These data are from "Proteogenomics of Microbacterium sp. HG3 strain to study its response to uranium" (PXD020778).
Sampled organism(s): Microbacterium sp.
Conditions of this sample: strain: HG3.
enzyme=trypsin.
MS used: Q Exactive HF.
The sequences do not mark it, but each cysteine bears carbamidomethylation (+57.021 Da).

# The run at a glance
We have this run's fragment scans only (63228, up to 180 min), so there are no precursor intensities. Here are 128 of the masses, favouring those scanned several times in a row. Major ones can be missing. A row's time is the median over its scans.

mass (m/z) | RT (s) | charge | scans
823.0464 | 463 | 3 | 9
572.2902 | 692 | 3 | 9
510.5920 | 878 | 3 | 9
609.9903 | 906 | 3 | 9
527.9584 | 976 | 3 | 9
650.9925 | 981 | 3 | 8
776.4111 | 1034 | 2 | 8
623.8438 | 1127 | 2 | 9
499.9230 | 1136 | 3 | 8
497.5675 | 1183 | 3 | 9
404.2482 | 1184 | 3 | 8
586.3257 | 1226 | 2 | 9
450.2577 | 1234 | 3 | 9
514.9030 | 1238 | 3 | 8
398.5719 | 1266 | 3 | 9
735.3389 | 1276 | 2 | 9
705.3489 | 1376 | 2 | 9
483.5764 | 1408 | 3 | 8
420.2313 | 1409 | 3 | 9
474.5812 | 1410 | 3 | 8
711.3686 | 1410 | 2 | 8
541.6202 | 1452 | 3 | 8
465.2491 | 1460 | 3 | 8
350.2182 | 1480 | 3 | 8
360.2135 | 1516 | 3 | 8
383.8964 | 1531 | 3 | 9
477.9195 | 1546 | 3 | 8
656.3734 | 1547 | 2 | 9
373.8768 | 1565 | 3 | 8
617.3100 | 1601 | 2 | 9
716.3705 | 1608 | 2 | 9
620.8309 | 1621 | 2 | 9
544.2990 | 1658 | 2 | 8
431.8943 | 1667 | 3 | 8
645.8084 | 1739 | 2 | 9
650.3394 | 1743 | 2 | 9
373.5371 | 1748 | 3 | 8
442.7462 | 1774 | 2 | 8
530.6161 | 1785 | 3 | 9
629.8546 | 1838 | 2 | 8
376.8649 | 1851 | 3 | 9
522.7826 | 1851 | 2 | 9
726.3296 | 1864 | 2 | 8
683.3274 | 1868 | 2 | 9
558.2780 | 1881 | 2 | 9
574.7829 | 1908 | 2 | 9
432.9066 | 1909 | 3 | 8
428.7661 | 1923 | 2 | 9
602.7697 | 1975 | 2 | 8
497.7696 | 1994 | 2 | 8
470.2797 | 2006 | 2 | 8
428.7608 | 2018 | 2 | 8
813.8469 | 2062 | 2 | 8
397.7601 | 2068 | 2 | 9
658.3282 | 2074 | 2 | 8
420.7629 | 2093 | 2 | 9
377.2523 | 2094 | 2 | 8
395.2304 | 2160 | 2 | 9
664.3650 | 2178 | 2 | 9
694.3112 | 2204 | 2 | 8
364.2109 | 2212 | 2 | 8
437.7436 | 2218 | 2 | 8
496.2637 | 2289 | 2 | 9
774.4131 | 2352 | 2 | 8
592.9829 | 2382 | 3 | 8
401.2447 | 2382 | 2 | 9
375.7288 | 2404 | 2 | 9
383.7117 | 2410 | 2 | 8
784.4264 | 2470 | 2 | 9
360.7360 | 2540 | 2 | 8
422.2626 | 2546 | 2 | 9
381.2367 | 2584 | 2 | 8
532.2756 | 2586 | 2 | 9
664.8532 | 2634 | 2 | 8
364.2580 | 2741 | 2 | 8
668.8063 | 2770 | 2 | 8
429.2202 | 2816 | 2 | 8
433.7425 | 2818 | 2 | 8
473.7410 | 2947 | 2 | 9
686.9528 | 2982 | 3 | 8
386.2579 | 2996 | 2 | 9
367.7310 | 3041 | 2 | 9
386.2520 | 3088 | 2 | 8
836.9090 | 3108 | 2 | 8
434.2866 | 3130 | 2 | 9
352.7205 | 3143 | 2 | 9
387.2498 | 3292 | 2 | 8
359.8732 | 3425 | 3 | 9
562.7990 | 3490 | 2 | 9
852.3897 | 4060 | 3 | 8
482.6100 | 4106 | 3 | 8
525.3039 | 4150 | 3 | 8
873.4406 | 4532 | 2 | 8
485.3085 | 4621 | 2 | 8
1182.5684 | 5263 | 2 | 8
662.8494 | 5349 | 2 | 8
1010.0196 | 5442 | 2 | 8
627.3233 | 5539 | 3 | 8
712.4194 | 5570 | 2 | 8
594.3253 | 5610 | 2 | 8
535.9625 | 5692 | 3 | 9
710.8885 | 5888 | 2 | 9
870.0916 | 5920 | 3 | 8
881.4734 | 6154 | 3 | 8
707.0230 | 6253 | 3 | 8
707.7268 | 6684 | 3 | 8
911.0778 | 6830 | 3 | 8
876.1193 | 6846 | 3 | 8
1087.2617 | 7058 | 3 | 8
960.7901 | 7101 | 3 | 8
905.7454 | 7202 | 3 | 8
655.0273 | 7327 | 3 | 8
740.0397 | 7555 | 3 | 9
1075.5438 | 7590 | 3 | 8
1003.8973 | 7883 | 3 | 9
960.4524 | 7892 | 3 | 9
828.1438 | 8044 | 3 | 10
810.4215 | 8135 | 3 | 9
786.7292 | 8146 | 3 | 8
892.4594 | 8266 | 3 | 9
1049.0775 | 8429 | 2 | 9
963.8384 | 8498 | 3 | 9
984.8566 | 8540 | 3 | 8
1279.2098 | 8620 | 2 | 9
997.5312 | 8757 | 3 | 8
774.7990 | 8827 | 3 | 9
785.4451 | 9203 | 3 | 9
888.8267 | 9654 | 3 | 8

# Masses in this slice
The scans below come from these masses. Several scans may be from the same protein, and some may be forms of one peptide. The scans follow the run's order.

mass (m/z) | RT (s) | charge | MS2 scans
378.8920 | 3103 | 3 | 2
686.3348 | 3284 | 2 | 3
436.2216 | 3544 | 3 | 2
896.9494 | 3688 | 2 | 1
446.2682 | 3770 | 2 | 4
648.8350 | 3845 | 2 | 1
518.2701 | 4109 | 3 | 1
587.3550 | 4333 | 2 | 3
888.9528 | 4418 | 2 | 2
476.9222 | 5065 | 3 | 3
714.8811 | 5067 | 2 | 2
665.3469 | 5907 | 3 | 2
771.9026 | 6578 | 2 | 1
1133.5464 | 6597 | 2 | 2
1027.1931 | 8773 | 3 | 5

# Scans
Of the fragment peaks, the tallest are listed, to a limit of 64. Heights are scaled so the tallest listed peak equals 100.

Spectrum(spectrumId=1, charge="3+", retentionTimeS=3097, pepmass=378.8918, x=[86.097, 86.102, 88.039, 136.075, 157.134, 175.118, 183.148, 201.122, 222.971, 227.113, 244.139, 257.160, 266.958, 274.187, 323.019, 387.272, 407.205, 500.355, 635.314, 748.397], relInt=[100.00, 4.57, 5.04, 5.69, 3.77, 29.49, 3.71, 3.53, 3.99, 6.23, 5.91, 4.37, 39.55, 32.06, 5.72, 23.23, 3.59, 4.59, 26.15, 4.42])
Ranked matches:
1) SRYLDLIVR (prob. 99%)
Source protein: Lysine--tRNA ligase (lysS, A0ACD4B866, Microbacterium maritypicum)
Peak assignments: imm(L/I) 86.097 | imm(D) 88.039 | imm(Y) 136.075 | y1 175.118 | b2-NH3 227.113 | b2 244.139 | y2-NH3 257.160 | y2 274.187 | y3 387.272 | b3 407.205 | y4 500.355 | b5 635.314 | b6 748.397

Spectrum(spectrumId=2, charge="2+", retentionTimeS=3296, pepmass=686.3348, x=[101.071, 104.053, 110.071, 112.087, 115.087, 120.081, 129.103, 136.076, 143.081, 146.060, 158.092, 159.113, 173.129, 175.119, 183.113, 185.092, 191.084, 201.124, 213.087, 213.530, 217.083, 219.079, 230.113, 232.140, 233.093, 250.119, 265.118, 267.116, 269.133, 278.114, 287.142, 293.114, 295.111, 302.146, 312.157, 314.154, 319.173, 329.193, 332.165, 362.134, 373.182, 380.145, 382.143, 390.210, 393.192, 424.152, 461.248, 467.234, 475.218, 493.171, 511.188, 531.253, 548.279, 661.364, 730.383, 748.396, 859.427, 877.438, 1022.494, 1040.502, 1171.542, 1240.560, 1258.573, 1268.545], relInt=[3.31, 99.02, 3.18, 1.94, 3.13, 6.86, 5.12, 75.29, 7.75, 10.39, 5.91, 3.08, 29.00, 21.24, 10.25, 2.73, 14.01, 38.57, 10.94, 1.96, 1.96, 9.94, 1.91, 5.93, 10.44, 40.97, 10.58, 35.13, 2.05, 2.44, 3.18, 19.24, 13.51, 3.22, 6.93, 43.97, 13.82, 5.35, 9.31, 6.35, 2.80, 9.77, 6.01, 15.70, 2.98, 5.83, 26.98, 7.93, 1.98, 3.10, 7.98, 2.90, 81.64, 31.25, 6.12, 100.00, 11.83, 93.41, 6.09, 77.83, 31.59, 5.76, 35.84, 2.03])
Ranked matches:
1) ISMYESLSAASGR (prob. 99%)
Source protein: Lysine--tRNA ligase (lysS, A0ACD4B866, Microbacterium maritypicum)
Peak assignments: imm(M) 104.053 | imm(R-NH3) 112.087 | int. AA-CO 115.087 | imm(Y) 136.076 | int. AA 143.081 | y1-NH3 158.092 | a2 173.129 | y1 175.119 | b2-H2O 183.113 | int. SM-CO 191.084 | b2 201.124 | int. ES 217.083 | int. SM 219.079 | int. SAA 230.113 | y2 232.140 | int. YE-CO 265.118 | int. MY-CO 267.116 | int. YE 293.114 | int. MY 295.111 | y3-NH3 302.146 | b3-H2O 314.154 | y3 319.173 | b3 332.165 | int. YES-H2O 362.134 | y4-NH3 373.182 | int. YES 380.145 | int. SMY 382.143 | y4 390.210 | int. MYE 424.152 | y5 461.248 | int. SMYE 511.188 | y6-NH3 531.253 | y6 548.279 | y7 661.364 | y8-H2O 730.383 | y8 748.396 | y9-H2O 859.427 | y9 877.438 | y10-H2O 1022.494 | y10 1040.502 | y11 1171.542 | y12-H2O 1240.560 | y12 1258.573

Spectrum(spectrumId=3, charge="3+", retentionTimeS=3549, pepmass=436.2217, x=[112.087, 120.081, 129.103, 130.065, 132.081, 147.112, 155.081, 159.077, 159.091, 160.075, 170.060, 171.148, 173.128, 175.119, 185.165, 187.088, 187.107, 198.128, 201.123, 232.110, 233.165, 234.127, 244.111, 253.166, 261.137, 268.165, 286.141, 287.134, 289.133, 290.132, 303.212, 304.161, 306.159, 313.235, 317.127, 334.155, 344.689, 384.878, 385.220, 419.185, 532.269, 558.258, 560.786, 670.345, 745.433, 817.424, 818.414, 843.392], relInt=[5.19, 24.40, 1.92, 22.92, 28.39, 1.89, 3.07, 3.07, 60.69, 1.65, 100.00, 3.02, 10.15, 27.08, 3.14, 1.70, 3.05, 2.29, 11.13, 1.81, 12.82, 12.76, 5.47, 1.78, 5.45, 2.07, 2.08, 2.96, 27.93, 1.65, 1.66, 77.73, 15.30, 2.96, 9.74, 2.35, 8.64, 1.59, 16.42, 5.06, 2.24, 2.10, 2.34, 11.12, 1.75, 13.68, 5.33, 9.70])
Ranked matches:
1) WFIGDIRDER (prob. 99%)
Peak assignments: imm(R-NH3) 112.087 | imm(F) 120.081 | imm(W) 159.091 | y1 175.119 | int. IGD 286.141 | y2-NH3 287.134 | y2 304.161 | a2 306.159 | b2 334.155 | y5++ 344.689 | int. DIR 385.220 | y3 419.185 | y4-NH3 558.258 | y9++ 560.786 | y7-NH3 843.392

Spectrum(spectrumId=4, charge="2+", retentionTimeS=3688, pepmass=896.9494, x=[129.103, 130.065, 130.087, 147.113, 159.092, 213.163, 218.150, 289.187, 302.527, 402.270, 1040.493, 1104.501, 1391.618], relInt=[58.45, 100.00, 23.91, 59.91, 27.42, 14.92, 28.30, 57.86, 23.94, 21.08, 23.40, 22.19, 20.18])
Ranked matches:
1) RGELSIM[+15.9949]ADDWTIAAK (prob. 90%)
Source protein: Lysine--tRNA ligase (lysS, A0ACD4B866, Microbacterium maritypicum)
Peak assignments: y1-H2O 129.103 | y1-NH3 130.087 | y1 147.113 | imm(W) 159.092 | y2 218.150 | y3 289.187 | y4 402.270 | b10-CH4SO 1040.493 | b10 1104.501 | b12 1391.618

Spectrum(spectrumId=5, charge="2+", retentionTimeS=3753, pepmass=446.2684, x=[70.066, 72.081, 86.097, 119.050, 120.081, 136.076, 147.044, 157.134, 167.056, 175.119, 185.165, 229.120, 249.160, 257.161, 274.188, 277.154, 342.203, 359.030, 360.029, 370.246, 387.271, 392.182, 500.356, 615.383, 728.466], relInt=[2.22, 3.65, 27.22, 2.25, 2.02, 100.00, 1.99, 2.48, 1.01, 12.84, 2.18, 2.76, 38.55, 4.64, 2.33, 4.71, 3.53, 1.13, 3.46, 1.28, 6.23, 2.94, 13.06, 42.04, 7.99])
Against scan 1, the neutral mass is about 243.13 Da lighter. The peaks in common include that scan's y1, y2, y3 and y4. Shifted by that mass: scan 1's b5 to 392.182 (b3 here).
Ranked matches:
1) YLDLIVR (prob. 75%)
2) YLDLLVR (prob. 25%)
Source protein: Lysine--tRNA ligase (lysS, A0ACD4B866, Microbacterium maritypicum)
Peak assignments for the first candidate: imm(V) 72.081 | imm(L/I) 86.097 | imm(Y) 136.076 | y1 175.119 | int. LD 229.120 | a2 249.160 | y2-NH3 257.161 | y2 274.188 | b2 277.154 | int. LDL 342.203 | y3-NH3 370.246 | y3 387.271 | b3 392.182 | y4 500.356 | y5 615.383 | y6 728.466

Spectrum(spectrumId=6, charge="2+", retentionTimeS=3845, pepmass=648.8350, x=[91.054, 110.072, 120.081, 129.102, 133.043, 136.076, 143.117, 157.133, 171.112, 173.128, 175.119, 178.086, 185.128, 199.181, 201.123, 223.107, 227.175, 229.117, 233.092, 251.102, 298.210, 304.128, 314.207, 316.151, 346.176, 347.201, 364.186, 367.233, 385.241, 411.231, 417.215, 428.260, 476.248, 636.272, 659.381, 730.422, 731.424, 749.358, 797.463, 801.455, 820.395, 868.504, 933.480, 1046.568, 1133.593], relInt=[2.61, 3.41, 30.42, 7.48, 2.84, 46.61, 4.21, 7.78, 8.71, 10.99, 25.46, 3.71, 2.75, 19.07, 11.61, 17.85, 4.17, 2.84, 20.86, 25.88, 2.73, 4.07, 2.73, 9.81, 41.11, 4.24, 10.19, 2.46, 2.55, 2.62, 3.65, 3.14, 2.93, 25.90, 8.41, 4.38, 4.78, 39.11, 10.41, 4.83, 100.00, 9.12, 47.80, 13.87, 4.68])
Ranked matches:
1) YSLIALCETAR (prob. 99%)
Source protein: CoA ester lyase (F6W70_08070, A0AAD3X4V8, Microbacterium maritypicum)
Peak assignments: imm(C(cam)) 133.043 | imm(Y) 136.076 | int. IA-CO 157.133 | y1 175.119 | int. IA 185.128 | int. LI-CO 199.181 | a2 223.107 | int. LI 227.175 | b2-H2O 233.092 | b2 251.102 | int. LIA 298.210 | int. SLI 314.207 | b3-H2O 346.176 | y3 347.201 | b3 364.186 | int. SLIA 385.241 | y4 476.248 | y5 636.272 | y6 749.358 | y7 820.395 | y8 933.480 | y9 1046.568 | y10 1133.593
Likely interfering peptide: SLDLAGQLAPGVR (2+, m/z 648.87): b2 201.123 | b3 316.151 | y4 428.260 | y8 797.463 | y9 868.504

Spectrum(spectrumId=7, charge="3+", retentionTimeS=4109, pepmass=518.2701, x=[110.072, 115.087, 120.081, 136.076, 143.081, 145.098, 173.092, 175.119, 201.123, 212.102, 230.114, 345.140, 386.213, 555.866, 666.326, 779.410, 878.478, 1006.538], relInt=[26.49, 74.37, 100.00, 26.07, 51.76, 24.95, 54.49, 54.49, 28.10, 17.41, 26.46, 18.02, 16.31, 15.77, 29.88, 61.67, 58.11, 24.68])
Ranked matches:
1) AAIDSHALVQTAGDLA (prob. 90%)
Peak assignments: imm(H) 110.072 | a2 115.087 | b2 143.081 | int. TA-CO 145.098 | int. TA 173.092 | int. QT-H2O 212.102 | int. QT 230.114 | int. TAGD 345.140 | b7 666.326 | b8 779.410 | b9 878.478 | b10 1006.538

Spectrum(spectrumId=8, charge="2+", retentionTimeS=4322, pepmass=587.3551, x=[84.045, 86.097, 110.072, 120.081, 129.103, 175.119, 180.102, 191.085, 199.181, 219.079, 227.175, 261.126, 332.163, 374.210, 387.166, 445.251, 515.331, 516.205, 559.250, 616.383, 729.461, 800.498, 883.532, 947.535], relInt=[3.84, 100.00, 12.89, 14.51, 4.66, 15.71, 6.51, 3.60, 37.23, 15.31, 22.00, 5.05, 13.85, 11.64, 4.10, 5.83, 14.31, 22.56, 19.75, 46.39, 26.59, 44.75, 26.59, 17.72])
Ranked matches:
1) LLM[+15.9949]AITGLGIR (prob. 50%)
2) LIM[+15.9949]AITGLGIR (prob. 50%)
Source protein: Lysine--tRNA ligase (lysS, A0ACD4B866, Microbacterium maritypicum)
Peak assignments for the first candidate: imm(L/I) 86.097 | y1 175.119 | int. M[+15.9949]A-CO 191.085 | a2 199.181 | int. M[+15.9949]A 219.079 | b2 227.175 | int. LM[+15.9949] 261.126 | int. LM[+15.9949]A 332.163 | b3 374.210 | b4 445.251 | y5 515.331 | y6 616.383 | y7 729.461 | y8 800.498 | y9-CH4SO 883.532 | y9 947.535

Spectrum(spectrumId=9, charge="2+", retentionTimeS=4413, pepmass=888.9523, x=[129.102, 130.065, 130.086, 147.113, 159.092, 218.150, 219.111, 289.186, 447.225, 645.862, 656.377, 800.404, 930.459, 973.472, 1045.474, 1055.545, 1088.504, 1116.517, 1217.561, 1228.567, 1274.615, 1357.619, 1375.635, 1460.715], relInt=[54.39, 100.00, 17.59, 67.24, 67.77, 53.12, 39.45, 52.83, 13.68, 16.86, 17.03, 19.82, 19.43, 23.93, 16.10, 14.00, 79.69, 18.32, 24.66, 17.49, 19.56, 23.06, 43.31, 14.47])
Compared with scan 4, this peptide measures about 15.99 Da lighter. The peaks in common include that scan's y1, y2 and y3. Shifted by that mass: that scan's b10 to 1088.504, b12 to 1375.635.
Ranked matches:
1) RGELSIMADDWTIAAK (prob. 90%)
Source protein: Lysine--tRNA ligase (lysS, A0ACD4B866, Microbacterium maritypicum)
Peak assignments: y1-H2O 129.102 | y1-NH3 130.086 | y1 147.113 | imm(W) 159.092 | y2 218.150 | y3 289.186 | b6 656.377 | b9 973.472 | b10 1088.504 | b12-H2O 1357.619 | b12 1375.635

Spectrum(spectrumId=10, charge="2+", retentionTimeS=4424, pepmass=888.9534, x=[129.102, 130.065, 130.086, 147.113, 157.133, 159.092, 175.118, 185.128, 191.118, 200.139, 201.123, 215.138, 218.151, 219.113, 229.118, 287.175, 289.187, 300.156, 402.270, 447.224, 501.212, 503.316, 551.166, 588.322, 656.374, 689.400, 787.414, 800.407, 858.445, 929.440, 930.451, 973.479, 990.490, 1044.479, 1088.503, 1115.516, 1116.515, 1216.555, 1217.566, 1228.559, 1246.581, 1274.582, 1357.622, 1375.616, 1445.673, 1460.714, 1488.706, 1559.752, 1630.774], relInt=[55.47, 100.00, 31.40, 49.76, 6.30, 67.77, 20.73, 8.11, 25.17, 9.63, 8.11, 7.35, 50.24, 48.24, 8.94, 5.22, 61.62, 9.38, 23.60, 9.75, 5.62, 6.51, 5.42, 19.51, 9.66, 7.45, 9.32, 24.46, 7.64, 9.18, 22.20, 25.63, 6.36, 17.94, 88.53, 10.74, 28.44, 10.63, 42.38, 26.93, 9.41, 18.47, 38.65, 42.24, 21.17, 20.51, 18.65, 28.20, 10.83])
The same precursor as scan 9 and at about the same time. Shared peaks include scan 9's b6, b9, b10, b12, y1, y2 and y3.
Ranked matches:
1) RGELSIMADDWTIAAK (prob. 99%)
Source protein: Lysine--tRNA ligase (lysS, A0ACD4B866, Microbacterium maritypicum)
Peak assignments: y1-H2O 129.102 | y1-NH3 130.086 | y1 147.113 | int. IA-CO 157.133 | imm(W) 159.092 | int. IA 185.128 | y2-H2O 200.139 | y2-NH3 201.123 | int. TI 215.138 | y2 218.151 | y3 289.187 | int. GEL 300.156 | y4 402.270 | y5 503.316 | b6 656.374 | y6 689.400 | b7 787.414 | b8 858.445 | b9 973.479 | y9 990.490 | b10 1088.503 | y11-NH3 1217.566 | a11 1246.581 | b11 1274.582 | b12-H2O 1357.622 | b12 1375.616 | a13 1460.714 | b13 1488.706 | b14 1559.752 | b15 1630.774

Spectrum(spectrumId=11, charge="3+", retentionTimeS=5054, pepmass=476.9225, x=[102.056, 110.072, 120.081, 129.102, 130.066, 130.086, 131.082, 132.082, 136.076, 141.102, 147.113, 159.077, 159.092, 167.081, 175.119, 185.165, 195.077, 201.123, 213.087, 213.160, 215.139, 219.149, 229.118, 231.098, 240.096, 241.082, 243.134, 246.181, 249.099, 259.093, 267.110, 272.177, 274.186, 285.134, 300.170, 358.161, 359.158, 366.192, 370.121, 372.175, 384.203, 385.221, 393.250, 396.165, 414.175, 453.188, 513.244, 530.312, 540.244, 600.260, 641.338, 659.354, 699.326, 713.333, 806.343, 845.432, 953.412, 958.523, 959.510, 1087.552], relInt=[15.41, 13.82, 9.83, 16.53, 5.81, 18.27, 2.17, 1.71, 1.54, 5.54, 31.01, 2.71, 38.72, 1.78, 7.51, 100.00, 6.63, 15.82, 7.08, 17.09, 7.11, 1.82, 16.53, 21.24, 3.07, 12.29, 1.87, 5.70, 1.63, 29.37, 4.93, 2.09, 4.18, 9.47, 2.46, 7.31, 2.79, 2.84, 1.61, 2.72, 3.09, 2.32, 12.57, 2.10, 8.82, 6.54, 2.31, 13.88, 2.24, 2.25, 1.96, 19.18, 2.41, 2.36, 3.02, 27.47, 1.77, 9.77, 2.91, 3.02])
Ranked matches:
1) LVEELWEHFVK (prob. 99%)
Source protein: Lysine--tRNA ligase (lysS, A0ACD4B866, Microbacterium maritypicum)
Peak assignments: imm(E) 102.056 | imm(H) 110.072 | imm(F) 120.081 | y1-H2O 129.102 | y1-NH3 130.086 | y1 147.113 | imm(W) 159.092 | a2 185.165 | int. VE-CO 201.123 | b2 213.160 | int. EL-CO 215.139 | int. VE 229.118 | int. EE-CO 231.098 | int. EE-H2O 241.082 | int. EL 243.134 | y2 246.181 | int. EH-H2O 249.099 | int. EE 259.093 | int. EH 267.110 | int. LW-CO 272.177 | int. HF 285.134 | int. LW 300.170 | int. VEE 358.161 | int. EEL 372.175 | int. HFV 384.203 | y3 393.250 | int. EHF-H2O 396.165 | int. EHF 414.175 | int. WEH 453.188 | int. EHFV 513.244 | y4 530.312 | int. WEHF 600.260 | y5-H2O 641.338 | y5 659.354 | y6 845.432 | y7 958.523 | y8 1087.552

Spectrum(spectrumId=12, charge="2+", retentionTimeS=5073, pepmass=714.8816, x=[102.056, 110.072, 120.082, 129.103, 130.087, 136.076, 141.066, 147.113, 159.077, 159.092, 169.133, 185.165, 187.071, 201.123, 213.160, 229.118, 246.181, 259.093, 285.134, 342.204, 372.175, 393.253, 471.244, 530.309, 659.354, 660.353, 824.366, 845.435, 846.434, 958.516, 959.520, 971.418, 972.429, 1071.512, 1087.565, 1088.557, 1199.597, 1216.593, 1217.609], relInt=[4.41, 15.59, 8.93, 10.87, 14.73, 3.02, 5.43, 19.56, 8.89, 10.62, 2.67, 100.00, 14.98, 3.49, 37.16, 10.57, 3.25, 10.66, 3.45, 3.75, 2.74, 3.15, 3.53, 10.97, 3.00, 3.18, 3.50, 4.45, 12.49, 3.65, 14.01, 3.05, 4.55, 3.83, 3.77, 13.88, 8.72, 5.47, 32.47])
The same neutral mass as scan 11, in a different charge state and at about the same time. Recurring here: that scan's y1, y2, y3, y4, y5, y6, y7 and y8.
Ranked matches:
1) LVEELWEHFVK (prob. 99%)
Source protein: Lysine--tRNA ligase (lysS, A0ACD4B866, Microbacterium maritypicum)
Peak assignments: imm(E) 102.056 | imm(H) 110.072 | imm(F) 120.082 | y1-H2O 129.103 | y1-NH3 130.087 | y1 147.113 | imm(W) 159.092 | a2 185.165 | int. VE-CO 201.123 | b2 213.160 | int. VE 229.118 | y2 246.181 | int. EE 259.093 | int. HF 285.134 | b3 342.204 | int. EEL 372.175 | y3 393.253 | b4 471.244 | y4 530.309 | y5 659.354 | y6 845.435 | y7 958.516 | y8 1087.565 | y9 1216.593

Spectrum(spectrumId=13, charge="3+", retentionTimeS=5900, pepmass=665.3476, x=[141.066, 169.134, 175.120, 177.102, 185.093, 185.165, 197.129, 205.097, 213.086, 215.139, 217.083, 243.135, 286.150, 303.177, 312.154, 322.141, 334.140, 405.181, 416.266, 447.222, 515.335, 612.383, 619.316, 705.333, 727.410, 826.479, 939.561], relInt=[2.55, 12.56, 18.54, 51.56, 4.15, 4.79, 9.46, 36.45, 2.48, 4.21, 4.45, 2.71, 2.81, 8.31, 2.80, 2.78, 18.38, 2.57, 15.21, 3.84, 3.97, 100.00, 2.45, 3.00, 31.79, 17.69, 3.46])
Ranked matches:
1) GFELATGYSELVDPVIQR (prob. 99%)
Source protein: Lysine--tRNA ligase (lysS, A0ACD4B866, Microbacterium maritypicum)
Peak assignments: int. PV-CO 169.134 | y1 175.120 | a2 177.102 | int. DP-CO 185.093 | int. PV 197.129 | b2 205.097 | int. DP 213.086 | int. EL-CO 215.139 | int. SE 217.083 | int. EL 243.135 | y2-NH3 286.150 | y2 303.177 | int. VDP 312.154 | int. TGY 322.141 | b3 334.140 | y3 416.266 | b4 447.222 | y4 515.335 | y5 612.383 | b6 619.316 | y6 727.410 | y7 826.479 | y8 939.561

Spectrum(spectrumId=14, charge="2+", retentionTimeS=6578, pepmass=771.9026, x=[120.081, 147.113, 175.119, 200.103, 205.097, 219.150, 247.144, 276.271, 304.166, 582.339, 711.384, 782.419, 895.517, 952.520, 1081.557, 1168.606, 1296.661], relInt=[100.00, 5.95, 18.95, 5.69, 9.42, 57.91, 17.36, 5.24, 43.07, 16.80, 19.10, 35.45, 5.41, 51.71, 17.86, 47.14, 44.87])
Ranked matches:
1) VFGASEGLAEFFLR (prob. 99%)
Peak assignments: imm(F) 120.081 | y1 175.119 | int. FG 205.097 | a2 219.150 | b2 247.144 | b3 304.166 | y4 582.339 | y5 711.384 | y6 782.419 | y8 952.520 | y9 1081.557 | y10 1168.606 | y12 1296.661

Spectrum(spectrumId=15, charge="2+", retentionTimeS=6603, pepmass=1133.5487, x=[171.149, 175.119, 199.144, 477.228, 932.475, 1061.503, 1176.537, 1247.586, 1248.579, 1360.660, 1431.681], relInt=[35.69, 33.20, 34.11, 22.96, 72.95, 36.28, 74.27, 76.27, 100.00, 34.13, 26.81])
Ranked matches:
1) VVYDLDEALADEPDAVMMLR with an M+1 precursor (prob. 90%)
Peak assignments: a2 171.149 | y1 175.119 | b2 199.144 | b4 477.228 | y8 932.475 | y9 1061.503 | y10 1176.537 | y11 1247.586 | y11 13C 1248.579 | y12 1360.660 | y13 1431.681

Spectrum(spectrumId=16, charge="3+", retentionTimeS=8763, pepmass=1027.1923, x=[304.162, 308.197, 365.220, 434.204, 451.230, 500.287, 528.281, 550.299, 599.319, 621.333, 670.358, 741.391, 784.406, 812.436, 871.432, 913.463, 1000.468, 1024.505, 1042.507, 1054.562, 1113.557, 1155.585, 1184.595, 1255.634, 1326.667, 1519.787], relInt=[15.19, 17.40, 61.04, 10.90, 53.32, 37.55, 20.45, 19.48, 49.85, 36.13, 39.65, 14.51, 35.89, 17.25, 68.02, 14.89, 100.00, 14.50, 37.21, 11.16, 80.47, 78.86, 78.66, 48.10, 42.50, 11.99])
Ranked matches:
1) IGEGVDASAIELPPLGYAAAAIESYAVFER (prob. 99%)
Peak assignments: y2 304.162 | int. LPP 308.197 | int. PPLG 365.220 | y3-NH3 434.204 | y3 451.230 | int. PPLGY 528.281 | y4 550.299 | int. PPLGYA 599.319 | y5 621.333 | y6 784.406 | y7 871.432 | b10 913.463 | y8 1000.468 | b11-H2O 1024.505 | b11 1042.507 | y9 1113.557 | b12 1155.585 | y10 1184.595 | y11 1255.634 | y12 1326.667 | b16 1519.787

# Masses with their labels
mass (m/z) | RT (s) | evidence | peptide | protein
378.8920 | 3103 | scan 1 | SRYLDLIVR | lysS
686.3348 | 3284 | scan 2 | ISMYESLSAASGR | lysS
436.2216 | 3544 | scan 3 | WFIGDIRDER | -
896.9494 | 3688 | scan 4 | RGELSIM[+15.9949]ADDWTIAAK | lysS
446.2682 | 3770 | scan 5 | YLDLIVR (I or L uncertain) | lysS
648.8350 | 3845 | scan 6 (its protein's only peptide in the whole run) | YSLIALCETAR | CoA ester lyase (A0AAD3X4V8) (rests on one peptide)
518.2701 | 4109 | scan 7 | AAIDSHALVQTAGDLA | -
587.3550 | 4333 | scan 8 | LLM[+15.9949]AITGLGIR (I or L uncertain) | lysS
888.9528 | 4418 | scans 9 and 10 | RGELSIMADDWTIAAK | lysS
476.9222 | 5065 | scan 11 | LVEELWEHFVK | lysS
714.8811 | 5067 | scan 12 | LVEELWEHFVK | lysS
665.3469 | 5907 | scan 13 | GFELATGYSELVDPVIQR | lysS
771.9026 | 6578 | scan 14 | VFGASEGLAEFFLR | -
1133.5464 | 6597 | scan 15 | VVYDLDEALADEPDAVMMLR with an M+1 precursor | -
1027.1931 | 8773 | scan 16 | IGEGVDASAIELPPLGYAAAAIESYAVFER | -

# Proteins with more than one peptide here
- Scans 1, 2, 4, 5, 8, 9, 10, 11, 12 and 13: 7 peptides of Lysine--tRNA ligase (lysS, A0ACD4B866, Microbacterium maritypicum). These scans cover residues 143-158, 178-186, 337-349, 380-390, 429-446 and 491-501 of its 510 residues.